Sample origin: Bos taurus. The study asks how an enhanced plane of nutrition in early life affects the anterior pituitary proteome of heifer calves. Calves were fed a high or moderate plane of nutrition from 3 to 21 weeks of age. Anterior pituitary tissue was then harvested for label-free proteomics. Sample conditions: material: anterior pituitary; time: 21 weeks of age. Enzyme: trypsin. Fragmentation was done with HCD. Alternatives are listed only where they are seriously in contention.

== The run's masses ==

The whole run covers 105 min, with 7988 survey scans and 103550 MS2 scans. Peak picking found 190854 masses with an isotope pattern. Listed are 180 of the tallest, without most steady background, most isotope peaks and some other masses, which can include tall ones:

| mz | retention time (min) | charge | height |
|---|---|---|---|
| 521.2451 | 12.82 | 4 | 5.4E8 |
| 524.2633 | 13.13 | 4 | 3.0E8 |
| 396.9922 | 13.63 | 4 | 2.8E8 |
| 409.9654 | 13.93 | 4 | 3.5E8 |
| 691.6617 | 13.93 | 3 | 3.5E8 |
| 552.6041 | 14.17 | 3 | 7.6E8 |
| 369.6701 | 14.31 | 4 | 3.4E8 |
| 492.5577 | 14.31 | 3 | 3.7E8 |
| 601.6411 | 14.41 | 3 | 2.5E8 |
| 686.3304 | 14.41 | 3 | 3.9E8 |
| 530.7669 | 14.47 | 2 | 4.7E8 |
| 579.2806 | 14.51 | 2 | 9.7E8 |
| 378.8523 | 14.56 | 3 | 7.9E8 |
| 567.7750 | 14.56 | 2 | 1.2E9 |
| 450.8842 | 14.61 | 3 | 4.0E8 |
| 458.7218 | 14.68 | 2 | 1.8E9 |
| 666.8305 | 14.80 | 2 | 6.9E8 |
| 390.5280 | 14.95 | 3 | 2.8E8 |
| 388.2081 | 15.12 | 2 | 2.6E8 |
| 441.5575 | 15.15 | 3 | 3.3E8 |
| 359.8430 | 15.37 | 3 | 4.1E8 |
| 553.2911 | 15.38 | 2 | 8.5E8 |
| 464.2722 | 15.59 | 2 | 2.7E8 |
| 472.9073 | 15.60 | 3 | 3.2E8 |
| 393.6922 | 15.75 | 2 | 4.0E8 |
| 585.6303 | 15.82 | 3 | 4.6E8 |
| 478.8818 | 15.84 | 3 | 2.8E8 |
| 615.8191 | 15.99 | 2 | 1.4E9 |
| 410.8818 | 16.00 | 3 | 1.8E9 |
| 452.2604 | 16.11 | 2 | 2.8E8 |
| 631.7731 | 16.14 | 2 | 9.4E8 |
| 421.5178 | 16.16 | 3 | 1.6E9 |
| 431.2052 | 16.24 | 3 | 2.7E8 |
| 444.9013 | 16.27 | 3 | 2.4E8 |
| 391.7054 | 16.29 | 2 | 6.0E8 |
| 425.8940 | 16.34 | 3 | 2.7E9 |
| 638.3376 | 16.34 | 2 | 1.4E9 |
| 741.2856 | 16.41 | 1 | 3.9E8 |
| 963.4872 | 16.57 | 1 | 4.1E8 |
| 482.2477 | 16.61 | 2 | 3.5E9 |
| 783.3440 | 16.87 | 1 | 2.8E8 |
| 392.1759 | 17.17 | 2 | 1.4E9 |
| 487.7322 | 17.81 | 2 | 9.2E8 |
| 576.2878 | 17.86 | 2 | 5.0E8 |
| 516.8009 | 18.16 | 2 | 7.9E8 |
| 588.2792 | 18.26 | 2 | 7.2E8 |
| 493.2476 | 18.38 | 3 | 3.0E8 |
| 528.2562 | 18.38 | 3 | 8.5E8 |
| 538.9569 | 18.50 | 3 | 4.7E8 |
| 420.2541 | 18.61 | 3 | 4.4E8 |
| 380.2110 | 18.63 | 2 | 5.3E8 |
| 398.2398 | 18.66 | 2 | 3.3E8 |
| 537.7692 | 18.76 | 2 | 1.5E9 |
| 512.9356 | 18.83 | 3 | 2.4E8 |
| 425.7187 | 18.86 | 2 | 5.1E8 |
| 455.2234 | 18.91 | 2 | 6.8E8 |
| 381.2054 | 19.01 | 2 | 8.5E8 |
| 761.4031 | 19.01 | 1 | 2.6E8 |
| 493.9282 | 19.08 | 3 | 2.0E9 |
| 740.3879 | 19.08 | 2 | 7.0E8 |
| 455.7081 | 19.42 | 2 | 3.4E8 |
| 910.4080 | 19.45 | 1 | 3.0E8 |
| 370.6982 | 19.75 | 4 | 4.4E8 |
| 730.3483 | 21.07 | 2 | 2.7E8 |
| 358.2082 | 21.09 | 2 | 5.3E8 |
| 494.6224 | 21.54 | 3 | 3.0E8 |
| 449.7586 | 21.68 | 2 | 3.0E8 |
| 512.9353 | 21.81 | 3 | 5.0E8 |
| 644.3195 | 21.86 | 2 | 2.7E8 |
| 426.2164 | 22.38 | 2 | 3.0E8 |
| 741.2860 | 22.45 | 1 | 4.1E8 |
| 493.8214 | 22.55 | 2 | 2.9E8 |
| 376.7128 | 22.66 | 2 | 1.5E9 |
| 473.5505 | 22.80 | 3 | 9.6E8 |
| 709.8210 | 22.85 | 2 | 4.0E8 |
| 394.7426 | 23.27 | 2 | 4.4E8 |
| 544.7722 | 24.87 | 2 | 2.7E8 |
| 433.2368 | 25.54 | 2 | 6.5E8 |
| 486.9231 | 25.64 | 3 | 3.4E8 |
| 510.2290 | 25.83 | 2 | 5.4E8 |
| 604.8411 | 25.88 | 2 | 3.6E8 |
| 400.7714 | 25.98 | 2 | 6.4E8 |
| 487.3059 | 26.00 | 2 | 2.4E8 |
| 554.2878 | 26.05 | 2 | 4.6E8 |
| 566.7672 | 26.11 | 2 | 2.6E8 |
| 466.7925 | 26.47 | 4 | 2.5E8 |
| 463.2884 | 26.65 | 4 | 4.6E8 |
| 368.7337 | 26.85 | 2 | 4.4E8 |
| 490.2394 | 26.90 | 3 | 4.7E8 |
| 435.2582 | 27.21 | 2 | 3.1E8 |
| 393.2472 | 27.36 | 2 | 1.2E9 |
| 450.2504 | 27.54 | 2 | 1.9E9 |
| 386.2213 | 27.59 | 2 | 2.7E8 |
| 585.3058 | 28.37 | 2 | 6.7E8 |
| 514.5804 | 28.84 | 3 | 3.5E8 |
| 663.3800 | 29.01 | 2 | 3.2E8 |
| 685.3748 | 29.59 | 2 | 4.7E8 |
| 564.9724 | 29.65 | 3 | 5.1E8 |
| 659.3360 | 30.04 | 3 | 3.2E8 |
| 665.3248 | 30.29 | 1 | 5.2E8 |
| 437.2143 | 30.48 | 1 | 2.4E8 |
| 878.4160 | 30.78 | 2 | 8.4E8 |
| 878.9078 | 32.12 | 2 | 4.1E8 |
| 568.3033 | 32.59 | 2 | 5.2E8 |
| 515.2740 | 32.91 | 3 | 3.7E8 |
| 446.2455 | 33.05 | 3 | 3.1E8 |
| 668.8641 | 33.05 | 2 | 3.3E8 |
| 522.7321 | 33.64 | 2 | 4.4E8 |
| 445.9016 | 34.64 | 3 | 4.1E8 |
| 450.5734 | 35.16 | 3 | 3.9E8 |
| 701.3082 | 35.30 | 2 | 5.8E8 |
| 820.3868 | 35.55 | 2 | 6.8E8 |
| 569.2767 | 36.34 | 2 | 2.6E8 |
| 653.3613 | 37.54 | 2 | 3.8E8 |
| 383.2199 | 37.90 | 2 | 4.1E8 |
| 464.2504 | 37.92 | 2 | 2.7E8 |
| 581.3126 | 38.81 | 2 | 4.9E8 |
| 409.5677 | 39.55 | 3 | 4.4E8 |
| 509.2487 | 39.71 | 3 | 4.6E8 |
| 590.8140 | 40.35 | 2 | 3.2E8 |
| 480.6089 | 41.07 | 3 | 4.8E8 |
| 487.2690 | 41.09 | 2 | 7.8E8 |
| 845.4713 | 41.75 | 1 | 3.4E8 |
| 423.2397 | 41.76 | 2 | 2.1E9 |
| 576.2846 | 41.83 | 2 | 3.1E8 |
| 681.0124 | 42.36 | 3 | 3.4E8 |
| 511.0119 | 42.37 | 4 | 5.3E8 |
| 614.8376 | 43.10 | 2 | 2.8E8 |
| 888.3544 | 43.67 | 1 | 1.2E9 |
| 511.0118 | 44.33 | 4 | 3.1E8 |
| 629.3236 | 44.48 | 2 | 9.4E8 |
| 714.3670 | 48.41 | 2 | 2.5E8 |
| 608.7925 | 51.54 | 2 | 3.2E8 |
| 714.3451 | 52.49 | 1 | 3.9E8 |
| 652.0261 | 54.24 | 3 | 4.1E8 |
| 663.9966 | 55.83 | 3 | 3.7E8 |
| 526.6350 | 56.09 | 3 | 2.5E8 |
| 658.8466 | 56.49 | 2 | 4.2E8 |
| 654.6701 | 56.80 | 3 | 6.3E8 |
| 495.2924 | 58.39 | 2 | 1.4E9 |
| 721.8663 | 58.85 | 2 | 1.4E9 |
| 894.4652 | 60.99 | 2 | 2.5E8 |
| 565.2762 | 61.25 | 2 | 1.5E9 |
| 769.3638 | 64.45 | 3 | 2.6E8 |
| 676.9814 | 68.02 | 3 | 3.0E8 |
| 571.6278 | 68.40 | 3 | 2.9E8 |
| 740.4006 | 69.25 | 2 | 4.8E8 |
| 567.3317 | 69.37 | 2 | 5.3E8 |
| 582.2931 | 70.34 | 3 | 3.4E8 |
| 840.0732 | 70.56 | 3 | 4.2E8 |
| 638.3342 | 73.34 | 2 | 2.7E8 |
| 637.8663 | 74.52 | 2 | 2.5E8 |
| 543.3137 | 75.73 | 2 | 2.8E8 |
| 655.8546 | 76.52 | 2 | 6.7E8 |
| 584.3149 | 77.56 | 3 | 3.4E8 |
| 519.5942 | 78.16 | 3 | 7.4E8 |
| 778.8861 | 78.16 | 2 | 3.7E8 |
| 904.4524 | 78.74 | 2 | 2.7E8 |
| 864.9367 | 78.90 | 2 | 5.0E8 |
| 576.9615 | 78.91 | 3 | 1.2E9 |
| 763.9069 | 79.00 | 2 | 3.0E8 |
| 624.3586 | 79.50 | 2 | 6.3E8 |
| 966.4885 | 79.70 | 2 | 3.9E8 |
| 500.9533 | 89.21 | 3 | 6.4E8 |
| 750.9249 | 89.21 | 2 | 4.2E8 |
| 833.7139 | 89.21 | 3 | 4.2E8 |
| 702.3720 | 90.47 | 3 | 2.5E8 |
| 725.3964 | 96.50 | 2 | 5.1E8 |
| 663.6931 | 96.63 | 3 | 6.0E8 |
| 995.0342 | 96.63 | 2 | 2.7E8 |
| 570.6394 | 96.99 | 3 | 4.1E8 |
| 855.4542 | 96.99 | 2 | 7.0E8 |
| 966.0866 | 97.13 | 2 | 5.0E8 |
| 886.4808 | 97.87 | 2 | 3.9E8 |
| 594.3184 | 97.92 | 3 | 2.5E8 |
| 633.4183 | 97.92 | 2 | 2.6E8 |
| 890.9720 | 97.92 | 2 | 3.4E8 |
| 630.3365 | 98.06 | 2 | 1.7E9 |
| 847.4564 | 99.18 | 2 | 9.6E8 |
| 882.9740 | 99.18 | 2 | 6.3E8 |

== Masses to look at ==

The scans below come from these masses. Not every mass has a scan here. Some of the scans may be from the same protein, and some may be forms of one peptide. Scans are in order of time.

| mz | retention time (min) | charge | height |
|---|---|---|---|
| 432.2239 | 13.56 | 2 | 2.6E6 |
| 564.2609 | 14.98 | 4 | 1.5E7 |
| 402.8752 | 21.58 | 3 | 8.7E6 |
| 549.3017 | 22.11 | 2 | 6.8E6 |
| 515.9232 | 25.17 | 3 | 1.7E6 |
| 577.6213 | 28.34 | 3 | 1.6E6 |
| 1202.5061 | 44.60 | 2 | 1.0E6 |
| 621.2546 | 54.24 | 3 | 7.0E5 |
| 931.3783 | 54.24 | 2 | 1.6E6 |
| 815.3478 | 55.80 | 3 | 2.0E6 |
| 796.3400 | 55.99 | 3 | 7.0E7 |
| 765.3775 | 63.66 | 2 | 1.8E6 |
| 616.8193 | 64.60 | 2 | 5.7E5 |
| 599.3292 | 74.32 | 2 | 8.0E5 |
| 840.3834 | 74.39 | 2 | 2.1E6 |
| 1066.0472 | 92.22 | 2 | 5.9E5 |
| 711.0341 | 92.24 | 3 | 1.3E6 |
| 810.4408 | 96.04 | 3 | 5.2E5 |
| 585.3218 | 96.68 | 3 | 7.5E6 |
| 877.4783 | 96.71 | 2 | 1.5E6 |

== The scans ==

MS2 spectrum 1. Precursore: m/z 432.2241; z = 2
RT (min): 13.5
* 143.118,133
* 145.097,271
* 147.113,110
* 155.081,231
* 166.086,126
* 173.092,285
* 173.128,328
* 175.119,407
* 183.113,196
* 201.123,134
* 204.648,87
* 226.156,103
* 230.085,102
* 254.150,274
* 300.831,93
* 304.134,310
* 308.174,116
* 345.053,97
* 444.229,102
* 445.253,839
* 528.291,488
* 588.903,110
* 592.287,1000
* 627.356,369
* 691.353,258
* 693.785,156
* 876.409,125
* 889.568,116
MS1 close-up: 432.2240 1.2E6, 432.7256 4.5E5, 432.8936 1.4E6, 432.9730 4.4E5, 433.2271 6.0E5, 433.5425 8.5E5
Top candidate: ATVM[Oxidation]GNVR (prob. 99%)
Protein: Glycoprotein hormones alpha chain (CGA, P01217)
Peak annotations: 592.29 = y5 | 445.25 = y4 | 528.29 = y5-CH4SO | 175.12 = y1 | 627.36 = y6-CH4SO | 173.13 = int(TV-CO) | 304.13 = int(VM[Oxidation]G) | 173.09 = b2 | 254.15 = b3-H2O | 145.10 = a2 | 691.35 = y6 | 155.08 = b2-H2O | 183.11 = int(TV-H2O) | 201.12 = int(TV)

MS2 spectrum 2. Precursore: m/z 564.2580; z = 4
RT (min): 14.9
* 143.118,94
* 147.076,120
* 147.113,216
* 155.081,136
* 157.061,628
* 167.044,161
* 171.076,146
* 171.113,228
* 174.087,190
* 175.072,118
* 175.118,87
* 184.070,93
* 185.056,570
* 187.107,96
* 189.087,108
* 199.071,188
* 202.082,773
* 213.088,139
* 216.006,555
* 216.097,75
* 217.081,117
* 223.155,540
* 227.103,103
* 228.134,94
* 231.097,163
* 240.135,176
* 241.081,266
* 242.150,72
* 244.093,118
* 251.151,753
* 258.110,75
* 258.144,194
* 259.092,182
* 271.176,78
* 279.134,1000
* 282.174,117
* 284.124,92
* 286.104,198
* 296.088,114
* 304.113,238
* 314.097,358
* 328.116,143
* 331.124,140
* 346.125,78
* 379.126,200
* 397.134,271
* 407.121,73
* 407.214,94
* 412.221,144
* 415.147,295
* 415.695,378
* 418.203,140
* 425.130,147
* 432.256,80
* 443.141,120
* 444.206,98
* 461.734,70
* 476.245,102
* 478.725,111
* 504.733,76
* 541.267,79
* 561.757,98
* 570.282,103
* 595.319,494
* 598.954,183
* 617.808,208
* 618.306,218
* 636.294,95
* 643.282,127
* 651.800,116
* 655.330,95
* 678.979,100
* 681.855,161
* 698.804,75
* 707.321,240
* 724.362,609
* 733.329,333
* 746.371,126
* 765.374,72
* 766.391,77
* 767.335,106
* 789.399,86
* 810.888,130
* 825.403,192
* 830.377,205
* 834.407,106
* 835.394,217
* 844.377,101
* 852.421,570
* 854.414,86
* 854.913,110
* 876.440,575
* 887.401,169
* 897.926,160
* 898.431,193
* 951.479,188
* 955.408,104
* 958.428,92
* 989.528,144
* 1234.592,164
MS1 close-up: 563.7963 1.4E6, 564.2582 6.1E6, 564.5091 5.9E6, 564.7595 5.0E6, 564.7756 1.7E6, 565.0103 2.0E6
Top candidate: SNEESSEEKGPEVQEYREK (prob. 99%)
Protein: 14-3-3 protein sigma (SFN, Q0VC36)
Peak annotations: 202.08 = b2 | 724.36 = y5 | 852.42 = y6 | 185.06 = b2-NH3 | 595.32 = y4 | 314.10 = b3-NH3 | 304.11 = int(ESS) | 618.31 = y10++ 13C | 835.39 = y6-NH3 | 147.11 = y1 | 617.81 = y10++ | 286.10 = int(ESS-H2O) | 258.14 = y2-H2O | 898.43 = y15++ 13C | 174.09 = a2 | 951.48 = y7 | 598.95 = y15+++ | 1234.59 = y10 | 681.86 = y11++ | 897.93 = y15++ | 412.22 = int(EKGP) | 328.12 = int(EES-H2O) | 331.12 = b3 | 418.20 = y6-NH3++ | 810.89 = y13++ | 746.37 = y12++ | 443.14 = b4-NH3 | 854.91 = y14++ 13C | 834.41 = y6-H2O | 476.25 = y7++ | 444.21 = int(EEKG) | 184.07 = b2-H2O | 284.12 = int(GPE) | 854.41 = y14++ | 432.26 = y3 | 346.13 = int(EES)

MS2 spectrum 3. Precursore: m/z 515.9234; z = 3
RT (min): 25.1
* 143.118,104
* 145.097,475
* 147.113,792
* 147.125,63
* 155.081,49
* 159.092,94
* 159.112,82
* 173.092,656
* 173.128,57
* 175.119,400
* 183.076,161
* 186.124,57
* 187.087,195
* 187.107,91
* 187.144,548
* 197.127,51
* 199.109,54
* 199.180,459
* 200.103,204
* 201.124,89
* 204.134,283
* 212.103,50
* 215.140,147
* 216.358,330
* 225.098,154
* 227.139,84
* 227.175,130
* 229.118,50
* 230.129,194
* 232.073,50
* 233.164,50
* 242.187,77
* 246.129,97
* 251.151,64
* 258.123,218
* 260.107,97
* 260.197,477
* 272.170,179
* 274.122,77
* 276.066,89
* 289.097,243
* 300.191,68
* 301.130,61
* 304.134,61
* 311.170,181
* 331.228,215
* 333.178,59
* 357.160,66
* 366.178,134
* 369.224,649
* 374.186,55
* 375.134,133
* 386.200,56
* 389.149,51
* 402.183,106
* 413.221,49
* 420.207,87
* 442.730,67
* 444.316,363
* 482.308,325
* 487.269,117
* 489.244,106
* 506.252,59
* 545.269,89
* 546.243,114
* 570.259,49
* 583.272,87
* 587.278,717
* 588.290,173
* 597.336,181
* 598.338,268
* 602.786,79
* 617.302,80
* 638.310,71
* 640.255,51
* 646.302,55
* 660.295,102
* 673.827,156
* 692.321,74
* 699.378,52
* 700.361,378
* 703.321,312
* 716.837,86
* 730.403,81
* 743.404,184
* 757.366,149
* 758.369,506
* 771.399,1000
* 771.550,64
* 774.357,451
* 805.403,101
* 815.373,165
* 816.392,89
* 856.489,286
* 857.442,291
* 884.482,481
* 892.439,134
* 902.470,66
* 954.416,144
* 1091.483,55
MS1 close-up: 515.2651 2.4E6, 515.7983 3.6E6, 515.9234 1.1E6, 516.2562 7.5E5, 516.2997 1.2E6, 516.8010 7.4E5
Top candidate: IIDLHNQEYSEGK (prob. 90%)
Protein: Procathepsin L (CTSL, P25975) (or a close relative)
Peak annotations: 147.11 = y1 | 199.18 = a2 | 204.13 = y2 | 954.42 = y8 | 227.18 = b2 | 546.24 = y9++ | 660.30 = y11++ | 187.11 = y2-NH3 | 420.21 = y4 | 583.27 = y5 | 716.84 = y12++ | 602.79 = y10++ | 333.18 = y3 | 186.12 = y2-H2O | 1091.48 = y9

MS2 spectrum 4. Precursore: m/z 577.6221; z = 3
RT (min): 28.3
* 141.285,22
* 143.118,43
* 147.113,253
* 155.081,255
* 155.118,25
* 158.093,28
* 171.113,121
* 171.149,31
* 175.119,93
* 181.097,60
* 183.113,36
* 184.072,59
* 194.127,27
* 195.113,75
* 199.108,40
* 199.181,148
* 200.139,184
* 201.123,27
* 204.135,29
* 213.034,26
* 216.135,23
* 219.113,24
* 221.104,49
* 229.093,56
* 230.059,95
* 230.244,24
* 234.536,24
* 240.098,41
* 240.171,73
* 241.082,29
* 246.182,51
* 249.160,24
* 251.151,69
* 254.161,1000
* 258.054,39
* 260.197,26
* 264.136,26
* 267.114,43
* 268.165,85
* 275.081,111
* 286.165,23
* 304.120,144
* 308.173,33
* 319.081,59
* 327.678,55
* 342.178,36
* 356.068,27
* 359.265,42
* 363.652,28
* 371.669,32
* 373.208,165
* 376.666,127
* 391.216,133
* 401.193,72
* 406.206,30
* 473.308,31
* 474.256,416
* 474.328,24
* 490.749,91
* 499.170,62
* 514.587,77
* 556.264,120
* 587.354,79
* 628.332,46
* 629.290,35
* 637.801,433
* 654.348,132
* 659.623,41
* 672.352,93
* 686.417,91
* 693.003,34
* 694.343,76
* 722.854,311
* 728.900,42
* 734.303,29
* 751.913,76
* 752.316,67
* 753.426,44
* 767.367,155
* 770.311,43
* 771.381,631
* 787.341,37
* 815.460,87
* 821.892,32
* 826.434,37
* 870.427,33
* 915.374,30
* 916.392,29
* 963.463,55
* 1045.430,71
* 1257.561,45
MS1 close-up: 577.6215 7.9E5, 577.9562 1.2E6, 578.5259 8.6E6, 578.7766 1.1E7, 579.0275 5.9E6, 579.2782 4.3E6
Top candidate: C[Carbamidomethyl]NIRNEEEVNNLVK (prob. 90%)
Protein: Peroxisomal trans-2-enoyl-CoA reductase (PECR, A0AAA9TJG9)
Peak annotations: 147.11 = y1 | 275.08 = b2 | 672.35 = y11++ | 686.42 = y6 | 815.46 = y7 | 587.35 = y5 | 1045.43 = b8 | 246.18 = y2 | 359.27 = y3 | 728.90 = y12++ | 258.05 = b2-NH3 | 787.34 = b6 | 473.31 = y4 | 916.39 = b7

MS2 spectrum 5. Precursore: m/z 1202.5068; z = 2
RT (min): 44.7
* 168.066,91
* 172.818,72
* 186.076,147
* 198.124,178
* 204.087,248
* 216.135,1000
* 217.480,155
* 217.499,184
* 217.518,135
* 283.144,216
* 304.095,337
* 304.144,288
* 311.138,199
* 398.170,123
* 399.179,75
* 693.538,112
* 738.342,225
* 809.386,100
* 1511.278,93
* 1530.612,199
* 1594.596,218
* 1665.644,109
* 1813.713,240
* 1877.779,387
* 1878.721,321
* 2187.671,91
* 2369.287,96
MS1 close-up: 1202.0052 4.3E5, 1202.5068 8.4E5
Top candidate: YFSKPDAPIYQC[Carbamidomethyl]M[Oxidation]GC[Carbamidomethyl]C[Carbamidomethyl]FSR with an M+1 precursor (prob. 70%) or YFSKPDAP[Oxidation]IYQC[Carbamidomethyl]MGC[Carbamidomethyl]C[Carbamidomethyl]FSR with an M+1 precursor (prob. 20%)
Positional isomers that this scan does not fully resolve.
Protein: Glycoprotein hormones alpha chain (CGA, P01217)
Peak annotations, assuming the first: 1877.78 = y15 | 738.34 = b6 | 1594.60 = y12 | 283.14 = a2 | 311.14 = b2 | 398.17 = b3 | 1665.64 = y13 | 809.39 = b7

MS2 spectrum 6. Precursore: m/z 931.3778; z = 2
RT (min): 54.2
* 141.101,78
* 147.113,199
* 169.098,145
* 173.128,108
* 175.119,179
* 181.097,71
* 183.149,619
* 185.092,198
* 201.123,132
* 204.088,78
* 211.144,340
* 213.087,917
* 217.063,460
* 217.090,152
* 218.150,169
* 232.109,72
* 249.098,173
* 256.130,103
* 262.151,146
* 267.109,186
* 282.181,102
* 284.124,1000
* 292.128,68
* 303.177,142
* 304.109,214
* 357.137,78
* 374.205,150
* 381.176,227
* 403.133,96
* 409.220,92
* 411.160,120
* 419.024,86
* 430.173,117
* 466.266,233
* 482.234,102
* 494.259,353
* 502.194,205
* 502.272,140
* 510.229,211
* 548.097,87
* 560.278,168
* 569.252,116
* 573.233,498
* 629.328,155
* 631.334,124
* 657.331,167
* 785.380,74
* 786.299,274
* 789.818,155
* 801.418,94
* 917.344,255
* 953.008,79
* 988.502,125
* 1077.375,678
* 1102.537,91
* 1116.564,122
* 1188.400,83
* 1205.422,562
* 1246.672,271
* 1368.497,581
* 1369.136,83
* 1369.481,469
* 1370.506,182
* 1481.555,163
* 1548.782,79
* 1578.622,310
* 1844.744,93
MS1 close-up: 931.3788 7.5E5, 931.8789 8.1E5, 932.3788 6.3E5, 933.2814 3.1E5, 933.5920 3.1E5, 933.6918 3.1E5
Top candidate: PDAPIYQC[Carbamidomethyl]MGC[Carbamidomethyl]C[Carbamidomethyl]FSR (prob. 99%)
Protein: Glycoprotein hormones alpha chain (CGA, P01217)
Peak annotations: 284.12 = b3 | 213.09 = b2 | 1077.38 = y8 | 183.15 = int(PI-CO) | 1368.50 = y10 | 1205.42 = y9 | 494.26 = b5 | 211.14 = int(PI) | 1578.62 = y12 | 786.30 = y6 | 917.34 = y7 | 466.27 = a5 | 381.18 = b4 | 185.09 = a2 | 175.12 = y1 | 657.33 = b6 | 629.33 = a6 | 789.82 = y12++ | 374.21 = int(PIY) | 262.15 = y2 | 169.10 = int(AP) | 569.25 = y4 | 256.13 = a3 | 282.18 = int(API) | 409.22 = y3 | 1188.40 = y9-NH3 | 141.10 = int(AP-CO) | 785.38 = b7 | 292.13 = int(YQ)

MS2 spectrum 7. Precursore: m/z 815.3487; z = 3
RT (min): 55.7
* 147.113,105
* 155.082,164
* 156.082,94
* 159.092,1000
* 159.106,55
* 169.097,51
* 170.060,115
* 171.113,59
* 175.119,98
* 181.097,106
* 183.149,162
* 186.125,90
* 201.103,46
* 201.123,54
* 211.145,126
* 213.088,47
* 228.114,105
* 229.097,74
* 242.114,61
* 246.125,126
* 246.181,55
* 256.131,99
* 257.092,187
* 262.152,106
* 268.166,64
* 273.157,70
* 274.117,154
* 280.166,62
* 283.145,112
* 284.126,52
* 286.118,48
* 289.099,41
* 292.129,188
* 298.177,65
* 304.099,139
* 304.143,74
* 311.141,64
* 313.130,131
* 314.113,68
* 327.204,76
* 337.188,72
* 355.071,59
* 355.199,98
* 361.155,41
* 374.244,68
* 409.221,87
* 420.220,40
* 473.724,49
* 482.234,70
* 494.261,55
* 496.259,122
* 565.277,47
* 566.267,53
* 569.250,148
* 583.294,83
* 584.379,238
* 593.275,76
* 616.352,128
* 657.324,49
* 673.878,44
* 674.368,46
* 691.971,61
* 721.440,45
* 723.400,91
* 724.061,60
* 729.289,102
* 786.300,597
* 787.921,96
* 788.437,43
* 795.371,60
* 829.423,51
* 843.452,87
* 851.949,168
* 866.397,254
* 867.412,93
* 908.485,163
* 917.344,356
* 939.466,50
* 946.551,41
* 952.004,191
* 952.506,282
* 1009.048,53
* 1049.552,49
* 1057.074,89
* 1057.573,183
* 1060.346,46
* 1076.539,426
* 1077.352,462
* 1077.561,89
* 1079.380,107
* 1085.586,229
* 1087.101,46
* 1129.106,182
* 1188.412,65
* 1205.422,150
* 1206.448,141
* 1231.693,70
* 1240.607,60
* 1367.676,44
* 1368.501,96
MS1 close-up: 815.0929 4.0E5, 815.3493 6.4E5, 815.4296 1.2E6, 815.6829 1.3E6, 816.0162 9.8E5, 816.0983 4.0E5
Relative to scan 6, the neutral mass is about 582.28 Da heavier. Shared peaks include that scan's y1, y2, y3, y4, y6, y7, y9 and y10. Shifted by that mass: that scan's b2 to 795.37 (b6 here), b3 to 866.40 (b7 here), b5 to 1076.54 (b9 here), b7 to 1367.68 (b11 here).
Top candidate: YFSK[Carbamidomethyl]PDAPIYQC[Carbamidomethyl]MGC[Carbamidomethyl]C[Carbamidomethyl]FSR (prob. 60%) or [Carbamidomethyl]-YFSKPDAPIYQC[Carbamidomethyl]MGC[Carbamidomethyl]C[Carbamidomethyl]FSR (prob. 15%) or anything else (prob. 25%)
Positional isomers that this scan does not fully resolve.
Protein: Glycoprotein hormones alpha chain (CGA, P01217), if the peptide is right
Peak annotations, assuming the first: 786.30 = y6 | 1076.54 = b9 | 917.34 = y7 | 866.40 = b7 | 1205.42 = y9 | 569.25 = y4 | 283.15 = a2 | 262.15 = y2 | 729.29 = y5 | 175.12 = y1 | 1368.50 = y10 | 409.22 = y3 | 583.29 = b4 | 482.23 = b8++ | 1188.41 = y9-NH3 | 311.14 = b2 | 795.37 = b6 | 494.26 = int(PDAPI) | 566.27 = b4-NH3 | 284.13 = int(PDA) | 473.72 = b8-NH3++ | 657.32 = int(PDAPIY) | 565.28 = b4-H2O | 1060.35 = y8-NH3 | 1367.68 = b11

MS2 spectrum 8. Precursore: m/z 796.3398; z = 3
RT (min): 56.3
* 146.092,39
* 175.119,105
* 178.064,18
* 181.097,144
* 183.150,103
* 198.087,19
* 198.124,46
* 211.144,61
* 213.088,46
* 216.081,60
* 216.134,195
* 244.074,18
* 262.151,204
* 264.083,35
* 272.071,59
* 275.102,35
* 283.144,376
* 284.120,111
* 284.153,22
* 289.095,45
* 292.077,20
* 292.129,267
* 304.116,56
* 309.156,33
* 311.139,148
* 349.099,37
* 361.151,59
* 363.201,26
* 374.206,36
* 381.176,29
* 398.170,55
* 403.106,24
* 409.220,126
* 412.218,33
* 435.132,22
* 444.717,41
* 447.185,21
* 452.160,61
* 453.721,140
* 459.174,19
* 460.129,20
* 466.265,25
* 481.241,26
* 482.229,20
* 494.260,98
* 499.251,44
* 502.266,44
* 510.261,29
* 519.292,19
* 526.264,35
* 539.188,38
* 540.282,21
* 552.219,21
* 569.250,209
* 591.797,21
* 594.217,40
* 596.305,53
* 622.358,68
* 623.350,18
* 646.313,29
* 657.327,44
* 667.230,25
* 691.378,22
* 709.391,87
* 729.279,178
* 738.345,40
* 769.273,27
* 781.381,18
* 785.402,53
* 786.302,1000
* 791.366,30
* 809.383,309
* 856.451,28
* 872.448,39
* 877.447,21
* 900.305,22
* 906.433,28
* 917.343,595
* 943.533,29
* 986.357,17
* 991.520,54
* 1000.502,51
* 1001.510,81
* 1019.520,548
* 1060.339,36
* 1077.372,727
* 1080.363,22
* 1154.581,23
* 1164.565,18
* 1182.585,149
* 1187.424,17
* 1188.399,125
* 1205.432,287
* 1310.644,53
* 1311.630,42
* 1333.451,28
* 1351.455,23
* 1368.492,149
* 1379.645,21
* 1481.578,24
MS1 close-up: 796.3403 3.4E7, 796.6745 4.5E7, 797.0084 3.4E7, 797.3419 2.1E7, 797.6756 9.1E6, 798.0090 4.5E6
Compared with scan 6, this peptide measures about 525.26 Da heavier. Recurring here: that scan's y2, y3, y4, y6, y7, y8, y9 and y10. Moved by the same mass: scan 6's b2 to 738.35 (b6 here), b3 to 809.38 (b7 here), b4 to 906.43 (b8 here), b5 to 1019.52 (b9 here), b6 to 1182.59 (b10 here).
Top candidate: YFSKPDAPIYQC[Carbamidomethyl]MGC[Carbamidomethyl]C[Carbamidomethyl]FSR (prob. 99%)
Protein: Glycoprotein hormones alpha chain (CGA, P01217)
Peak annotations: 786.30 = y6 | 1077.37 = y8 | 917.34 = y7 | 1019.52 = b9 | 283.14 = a2 | 809.38 = b7 | 1205.43 = y9 | 292.13 = int(YQ) | 569.25 = y4 | 262.15 = y2 | 216.13 = int(SK) | 729.28 = y5 | 1368.49 = y10 | 1182.59 = b10 | 311.14 = b2 | 453.72 = b8++ | 409.22 = y3 | 1188.40 = y9-NH3 | 175.12 = y1 | 183.15 = int(PI-CO) | 494.26 = int(PDAPI) | 1001.51 = b9-H2O | 211.14 = int(PI) | 452.16 = int(YQC[Carbamidomethyl]) | 398.17 = b3 | 991.52 = a9 | 1310.64 = b11 | 198.12 = int(SK-H2O) | 213.09 = int(PD) | 289.10 = int(QC[Carbamidomethyl]) | 657.33 = int(PDAPIY) | 502.27 = int(PIYQ) | 444.72 = b8-H2O++ | 738.35 = b6 | 594.22 = y9-H2O++ | 539.19 = y8++ | 349.10 = int(C[Carbamidomethyl]MG) | 374.21 = int(PIY) | 1060.34 = y8-NH3 | 526.26 = b4 | 264.08 = int(C[Carbamidomethyl]M-CO) | 412.22 = int(KPDA) | 791.37 = b7-H2O | 381.18 = int(PDAP) | 510.26 = b9++ | 906.43 = b8 | 769.27 = y6-NH3 | 363.20 = int(FSK) | 1481.58 = y11 | 1351.46 = y10-NH3 | 1154.58 = a10 | 552.22 = y4-NH3 | 591.80 = b10++ | 292.08 = int(C[Carbamidomethyl]M) | 459.17 = y7++ | 1164.57 = b10-H2O | 1187.42 = y9-H2O

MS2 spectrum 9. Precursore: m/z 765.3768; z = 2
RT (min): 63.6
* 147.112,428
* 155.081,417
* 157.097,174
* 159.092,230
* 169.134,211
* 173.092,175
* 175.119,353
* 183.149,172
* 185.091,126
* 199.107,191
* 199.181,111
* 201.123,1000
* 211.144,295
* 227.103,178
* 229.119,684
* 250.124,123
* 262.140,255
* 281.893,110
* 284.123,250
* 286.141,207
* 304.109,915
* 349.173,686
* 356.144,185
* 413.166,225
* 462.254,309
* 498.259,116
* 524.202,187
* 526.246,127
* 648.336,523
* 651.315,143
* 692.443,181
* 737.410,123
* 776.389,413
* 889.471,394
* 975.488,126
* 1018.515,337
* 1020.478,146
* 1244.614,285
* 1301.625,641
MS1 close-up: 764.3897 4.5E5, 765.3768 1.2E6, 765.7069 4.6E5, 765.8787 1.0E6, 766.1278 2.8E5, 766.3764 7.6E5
Top candidate: VEGPEEIQWLSDK (prob. 99%)
Protein: Citramalyl-CoA lyase, mitochondrial (CLYBL, A6QL68)
Peak annotations: 201.12 = a2 | 349.17 = y3 | 229.12 = b2 | 1301.63 = y11 | 648.34 = y5 | 147.11 = y1 | 155.08 = int(GP) | 776.39 = y6 | 889.47 = y7 | 1018.52 = y8 | 462.25 = y4 | 1244.61 = y10 | 262.14 = y2 | 284.12 = int(EGP) | 159.09 = imm(W) | 413.17 = int(EGPE) | 286.14 = b3 | 199.11 = int(PE-CO) | 356.14 = int(PEE) | 227.10 = int(PE) | 651.32 = y11++

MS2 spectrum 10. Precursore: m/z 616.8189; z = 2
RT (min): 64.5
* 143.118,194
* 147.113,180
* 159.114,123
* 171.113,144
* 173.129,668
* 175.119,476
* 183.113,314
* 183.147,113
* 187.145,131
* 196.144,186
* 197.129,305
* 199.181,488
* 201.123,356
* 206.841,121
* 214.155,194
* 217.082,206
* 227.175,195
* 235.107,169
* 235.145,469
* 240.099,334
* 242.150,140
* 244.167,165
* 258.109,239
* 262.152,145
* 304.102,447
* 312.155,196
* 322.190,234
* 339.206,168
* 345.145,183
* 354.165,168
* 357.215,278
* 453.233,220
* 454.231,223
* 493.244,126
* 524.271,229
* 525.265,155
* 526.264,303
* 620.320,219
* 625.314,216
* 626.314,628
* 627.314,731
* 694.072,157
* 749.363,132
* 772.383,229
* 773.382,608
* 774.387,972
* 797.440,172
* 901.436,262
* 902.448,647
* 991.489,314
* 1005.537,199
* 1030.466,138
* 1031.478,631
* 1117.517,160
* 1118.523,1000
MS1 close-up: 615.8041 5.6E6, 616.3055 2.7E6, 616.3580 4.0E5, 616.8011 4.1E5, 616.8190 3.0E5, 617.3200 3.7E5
Top candidate: QLELENLMSR (prob. 90%)
Protein: Tyrosine-protein phosphatase non-receptor type (PTPN1, A0AAA9TFV5)
Peak annotations: 175.12 = y1 | 991.49 = y8 | 620.32 = y5 | 214.16 = a2 | 354.17 = b3-NH3 | 262.15 = y2 | 242.15 = b2 | 749.36 = y6

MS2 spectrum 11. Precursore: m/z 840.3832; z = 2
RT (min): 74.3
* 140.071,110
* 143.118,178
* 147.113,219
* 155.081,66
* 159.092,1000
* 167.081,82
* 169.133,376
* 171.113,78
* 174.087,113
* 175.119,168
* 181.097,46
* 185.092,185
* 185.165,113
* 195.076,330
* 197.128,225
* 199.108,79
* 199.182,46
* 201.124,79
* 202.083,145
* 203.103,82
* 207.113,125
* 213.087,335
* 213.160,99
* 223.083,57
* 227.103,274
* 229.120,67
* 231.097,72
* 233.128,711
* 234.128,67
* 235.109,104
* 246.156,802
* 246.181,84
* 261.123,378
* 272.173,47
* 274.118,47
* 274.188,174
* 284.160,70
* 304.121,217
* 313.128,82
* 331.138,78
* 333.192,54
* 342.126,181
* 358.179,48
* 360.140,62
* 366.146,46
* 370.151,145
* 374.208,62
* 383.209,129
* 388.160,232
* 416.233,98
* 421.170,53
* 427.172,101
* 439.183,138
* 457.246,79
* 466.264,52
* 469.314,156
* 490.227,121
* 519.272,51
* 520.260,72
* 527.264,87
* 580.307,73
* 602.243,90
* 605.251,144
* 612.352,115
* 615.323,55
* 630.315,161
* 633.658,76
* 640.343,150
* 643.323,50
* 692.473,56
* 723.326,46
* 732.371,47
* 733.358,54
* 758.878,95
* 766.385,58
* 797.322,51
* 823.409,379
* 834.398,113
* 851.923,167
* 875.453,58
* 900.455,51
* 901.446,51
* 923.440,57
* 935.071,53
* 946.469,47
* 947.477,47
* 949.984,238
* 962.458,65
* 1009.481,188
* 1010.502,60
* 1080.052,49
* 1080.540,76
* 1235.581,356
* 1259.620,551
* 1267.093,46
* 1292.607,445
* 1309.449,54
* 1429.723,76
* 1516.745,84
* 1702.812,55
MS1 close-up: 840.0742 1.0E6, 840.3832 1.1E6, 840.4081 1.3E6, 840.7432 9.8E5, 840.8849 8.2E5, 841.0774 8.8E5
Top candidate: NSWGPEWGWNGYVK (prob. 99%)
Protein: Procathepsin L (CTSL, P25975) (or a close relative)
Peak annotations: 159.09 = imm(W) | 1292.61 = y11 | 823.41 = y7 | 1235.58 = y10 | 388.16 = b3 | 147.11 = y1 | 1009.48 = y8 | 202.08 = b2 | 370.15 = b3-H2O | 174.09 = a2 | 427.17 = b4-H2O | 246.18 = y2 | 313.13 = int(SWG-H2O) | 331.14 = int(SWG) | 580.31 = y5 | 766.39 = y6 | 466.26 = y4
Apparently also in the isolation window: ETEPYPVWSGLPSLQTKDEDAR, 3+, precursor 840.07. Ions: 175.12 = y1 | 231.10 = b2 | 246.16 = y2 | 360.14 = b3 | 490.23 = y4 | 605.25 = y5 | 834.40 = y7 | 962.46 = y8 | 1259.62 = y11 | 1429.72 = y13

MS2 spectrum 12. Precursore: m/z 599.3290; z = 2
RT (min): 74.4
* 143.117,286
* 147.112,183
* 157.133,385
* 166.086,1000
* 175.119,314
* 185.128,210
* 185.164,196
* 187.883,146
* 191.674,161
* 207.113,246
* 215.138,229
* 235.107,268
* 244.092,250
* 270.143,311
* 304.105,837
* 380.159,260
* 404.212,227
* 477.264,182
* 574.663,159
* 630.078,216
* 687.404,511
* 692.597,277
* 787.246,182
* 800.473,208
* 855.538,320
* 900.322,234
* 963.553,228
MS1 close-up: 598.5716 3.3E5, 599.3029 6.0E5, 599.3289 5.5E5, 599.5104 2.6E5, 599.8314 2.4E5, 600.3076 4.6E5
Top candidate: FSYLAVIEGAK (prob. 99%)
Protein: Tyrosine-protein phosphatase non-receptor type (PTPN1, A0AAA9TFV5)
Peak annotations: 687.40 = y7 | 235.11 = b2 | 380.16 = b3-H2O | 207.11 = a2 | 963.55 = y9 | 404.21 = y4 | 800.47 = y8 | 147.11 = y1

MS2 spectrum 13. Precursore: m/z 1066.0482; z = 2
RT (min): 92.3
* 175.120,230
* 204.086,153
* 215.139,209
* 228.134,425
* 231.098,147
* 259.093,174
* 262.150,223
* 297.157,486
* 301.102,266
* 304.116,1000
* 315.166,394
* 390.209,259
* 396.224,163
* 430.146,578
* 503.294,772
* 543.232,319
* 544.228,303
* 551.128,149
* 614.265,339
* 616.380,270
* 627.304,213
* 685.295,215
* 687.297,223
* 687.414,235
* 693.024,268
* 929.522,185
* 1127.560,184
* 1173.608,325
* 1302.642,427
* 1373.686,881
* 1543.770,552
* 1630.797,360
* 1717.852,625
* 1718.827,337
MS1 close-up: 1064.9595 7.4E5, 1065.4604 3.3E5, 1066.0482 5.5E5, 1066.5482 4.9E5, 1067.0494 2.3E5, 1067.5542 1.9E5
Top candidate: INSVSSGLAEEDLEAILQSR (prob. 99%)
Protein: Citramalyl-CoA lyase, mitochondrial (CLYBL, A6QL68)
Peak annotations: 1373.69 = y12 | 503.29 = y4 | 1717.85 = y16 | 1543.77 = y14 | 297.16 = b3-H2O | 1302.64 = y11 | 228.13 = b2 | 315.17 = b3 | 1173.61 = y10 | 616.38 = y5 | 390.21 = y3 | 687.41 = y6 | 175.12 = y1 | 262.15 = y2 | 627.30 = b7-H2O | 259.09 = int(EE) | 396.22 = b4-H2O | 231.10 = int(EE-CO)

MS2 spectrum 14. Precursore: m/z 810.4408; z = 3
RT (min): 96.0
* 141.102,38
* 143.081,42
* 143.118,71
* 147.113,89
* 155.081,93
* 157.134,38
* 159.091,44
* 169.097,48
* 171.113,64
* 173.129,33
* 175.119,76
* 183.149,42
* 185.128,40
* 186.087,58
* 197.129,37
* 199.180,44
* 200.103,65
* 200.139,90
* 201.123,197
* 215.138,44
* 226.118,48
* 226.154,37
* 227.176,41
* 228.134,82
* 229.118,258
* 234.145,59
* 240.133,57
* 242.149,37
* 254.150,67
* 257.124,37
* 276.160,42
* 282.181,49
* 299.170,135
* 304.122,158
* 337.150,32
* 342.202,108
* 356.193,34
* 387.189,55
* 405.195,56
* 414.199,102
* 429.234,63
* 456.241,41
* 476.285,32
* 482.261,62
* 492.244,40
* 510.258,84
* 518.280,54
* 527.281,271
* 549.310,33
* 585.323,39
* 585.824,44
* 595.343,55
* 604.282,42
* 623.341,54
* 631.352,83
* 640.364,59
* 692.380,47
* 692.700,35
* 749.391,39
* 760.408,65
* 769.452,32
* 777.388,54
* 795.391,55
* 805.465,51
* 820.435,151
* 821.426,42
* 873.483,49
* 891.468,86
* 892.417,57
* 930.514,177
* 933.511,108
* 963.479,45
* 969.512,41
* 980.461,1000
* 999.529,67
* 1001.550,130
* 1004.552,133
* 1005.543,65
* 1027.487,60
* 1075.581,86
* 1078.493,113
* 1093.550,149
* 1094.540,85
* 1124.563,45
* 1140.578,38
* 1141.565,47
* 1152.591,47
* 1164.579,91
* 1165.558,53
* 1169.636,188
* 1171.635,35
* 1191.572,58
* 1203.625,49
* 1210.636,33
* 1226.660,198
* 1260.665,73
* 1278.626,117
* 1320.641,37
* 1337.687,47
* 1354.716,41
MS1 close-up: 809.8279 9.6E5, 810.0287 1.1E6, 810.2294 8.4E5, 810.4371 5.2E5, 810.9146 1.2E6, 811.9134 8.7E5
Top candidate: GLAGHLAEALAAQGPAAGLELLEEK (prob. 99%)
Protein: Kinesin light chain 3 (KLC3, Q2TBQ9)
Peak annotations: 1226.66 = y12 | 1169.64 = y11 | 930.51 = y8 | 820.44 = b9 | 299.17 = b4 | 1004.55 = b11 | 1001.55 = y9 | 933.51 = b10 | 147.11 = y1 | 891.47 = b20-NH3++ | 1075.58 = b12 | 1260.67 = b14 | 143.12 = a2 | 760.41 = y6 | 200.10 = int(AAG) | 171.11 = b2 | 240.13 = int(PAA) | 405.20 = y3 | 387.19 = y3-H2O | 518.28 = y4 | 873.48 = y7 | 226.12 = int(GPA) | 1337.69 = y13-NH3 | 585.82 = y11++ 13C | 1354.72 = y13 | 749.39 = b8 | 585.32 = y11++ | 242.15 = b3 | 257.12 = int(AQG) | 549.31 = b6
Apparently also in the isolation window: DLLNALPNMFTNTR, 2+, precursor 810.41. Ions: 175.12 = y1 | 229.12 = b2 | 342.20 = b3 | 456.24 = b4 | 527.28 = b5 | 640.36 = b6 | 980.46 = y8 | 1164.58 = y10 | 1278.63 = y11

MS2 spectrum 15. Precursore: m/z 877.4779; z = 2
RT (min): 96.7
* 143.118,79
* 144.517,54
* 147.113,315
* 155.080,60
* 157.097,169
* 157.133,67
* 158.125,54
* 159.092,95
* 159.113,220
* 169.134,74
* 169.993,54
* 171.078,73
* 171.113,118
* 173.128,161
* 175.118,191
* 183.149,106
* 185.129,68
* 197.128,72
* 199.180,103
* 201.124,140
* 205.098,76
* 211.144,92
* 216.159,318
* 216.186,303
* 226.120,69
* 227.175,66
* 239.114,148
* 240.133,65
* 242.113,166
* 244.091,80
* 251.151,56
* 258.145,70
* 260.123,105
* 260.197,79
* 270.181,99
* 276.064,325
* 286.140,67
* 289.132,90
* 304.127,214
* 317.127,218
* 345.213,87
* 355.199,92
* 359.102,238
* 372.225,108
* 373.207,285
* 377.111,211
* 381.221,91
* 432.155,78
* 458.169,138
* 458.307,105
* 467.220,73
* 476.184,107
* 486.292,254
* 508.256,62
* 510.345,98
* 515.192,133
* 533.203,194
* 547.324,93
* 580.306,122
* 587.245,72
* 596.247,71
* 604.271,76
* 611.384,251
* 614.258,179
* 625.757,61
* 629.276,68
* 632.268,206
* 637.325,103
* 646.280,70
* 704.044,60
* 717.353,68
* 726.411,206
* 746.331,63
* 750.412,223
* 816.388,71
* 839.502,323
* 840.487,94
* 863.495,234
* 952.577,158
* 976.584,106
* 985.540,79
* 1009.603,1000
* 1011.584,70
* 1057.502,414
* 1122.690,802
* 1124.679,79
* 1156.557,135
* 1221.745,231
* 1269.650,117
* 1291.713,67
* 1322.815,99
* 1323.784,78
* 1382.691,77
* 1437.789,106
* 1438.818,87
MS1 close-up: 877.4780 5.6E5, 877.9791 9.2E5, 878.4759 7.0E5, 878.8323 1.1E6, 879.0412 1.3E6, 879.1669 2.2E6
Top candidate: GVC[Carbamidomethyl]DTVLGLLDTHLIK (prob. 99%)
Protein: 14-3-3 protein sigma (SFN, Q0VC36)
Peak annotations: 1009.60 = y9 | 1122.69 = y10 | 839.50 = y7 | 147.11 = y1 | 611.38 = y5 | 359.10 = int(C[Carbamidomethyl]DT-H2O) | 1221.75 = y11 | 317.13 = b3 | 377.11 = int(C[Carbamidomethyl]DT) | 632.27 = b6 | 726.41 = y6 | 533.20 = b5 | 614.26 = b6-H2O | 157.10 = b2 | 952.58 = y8 | 515.19 = b5-H2O | 476.18 = int(VC[Carbamidomethyl]DT) | 270.18 = int(VLG) | 1322.82 = y12 | 510.35 = y4 | 289.13 = a3 | 260.20 = y2 | 432.16 = b4

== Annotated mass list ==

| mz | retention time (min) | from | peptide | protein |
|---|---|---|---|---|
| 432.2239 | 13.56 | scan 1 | ATVM[Oxidation]GNVR | CGA |
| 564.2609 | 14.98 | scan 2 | SNEESSEEKGPEVQEYREK | SFN |
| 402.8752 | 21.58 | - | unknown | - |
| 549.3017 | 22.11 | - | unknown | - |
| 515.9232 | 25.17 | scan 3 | IIDLHNQEYSEGK | CTSL (or a close relative) |
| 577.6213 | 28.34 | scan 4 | C[Carbamidomethyl]NIRNEEEVNNLVK | PECR |
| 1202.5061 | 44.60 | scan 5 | YFSKPDAPIYQC[Carbamidomethyl]M[Oxidation]GC[Carbamidomethyl]C[Carbamidomethyl]FSR with an M+1 precursor (site uncertain) | CGA |
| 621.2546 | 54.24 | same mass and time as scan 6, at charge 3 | PDAPIYQC[Carbamidomethyl]MGC[Carbamidomethyl]C[Carbamidomethyl]FSR | CGA |
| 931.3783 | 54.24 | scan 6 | PDAPIYQC[Carbamidomethyl]MGC[Carbamidomethyl]C[Carbamidomethyl]FSR | CGA |
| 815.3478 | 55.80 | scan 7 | YFSK[Carbamidomethyl]PDAPIYQC[Carbamidomethyl]MGC[Carbamidomethyl]C[Carbamidomethyl]FSR (uncertain) | CGA, if the peptide is right |
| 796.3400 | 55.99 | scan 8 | YFSKPDAPIYQC[Carbamidomethyl]MGC[Carbamidomethyl]C[Carbamidomethyl]FSR | CGA |
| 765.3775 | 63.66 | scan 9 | VEGPEEIQWLSDK | CLYBL |
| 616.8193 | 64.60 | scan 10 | QLELENLMSR | PTPN1 |
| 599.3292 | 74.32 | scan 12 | FSYLAVIEGAK | PTPN1 |
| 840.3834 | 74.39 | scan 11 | NSWGPEWGWNGYVK | CTSL (or a close relative) |
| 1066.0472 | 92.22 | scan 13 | INSVSSGLAEEDLEAILQSR | CLYBL |
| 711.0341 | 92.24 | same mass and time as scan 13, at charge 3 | INSVSSGLAEEDLEAILQSR | CLYBL |
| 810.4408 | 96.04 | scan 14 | GLAGHLAEALAAQGPAAGLELLEEK | KLC3 |
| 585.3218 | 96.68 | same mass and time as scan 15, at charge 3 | GVC[Carbamidomethyl]DTVLGLLDTHLIK | SFN |
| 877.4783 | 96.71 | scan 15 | GVC[Carbamidomethyl]DTVLGLLDTHLIK | SFN |

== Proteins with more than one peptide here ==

- Scans 1, 5, 6 and 8: 3 peptides of Glycoprotein hormones alpha chain (CGA, P01217). These scans cover residues 45-63 and 96-103 of its 120 residues. Scan 7 may belong here too.
- Scans 2 and 15: 2 peptides of 14-3-3 protein sigma (SFN, Q0VC36). These scans cover residues 69-87 and 94-109 of its 248 residues.
- Scans 3 and 11: 2 peptides of Procathepsin L (CTSL, P25975). These scans cover residues 58-70 and 301-314 of its 334 residues. Each could also come from a close relative.
- Scans 9 and 13: 2 peptides of Citramalyl-CoA lyase, mitochondrial (CLYBL, A6QL68). These scans cover residues 109-128 and 139-151 of its 341 residues.
- Scans 10 and 12: 2 peptides of Tyrosine-protein phosphatase non-receptor type (PTPN1, A0AAA9TFV5). These scans cover residues 157-166 and 269-279 of its 429 residues.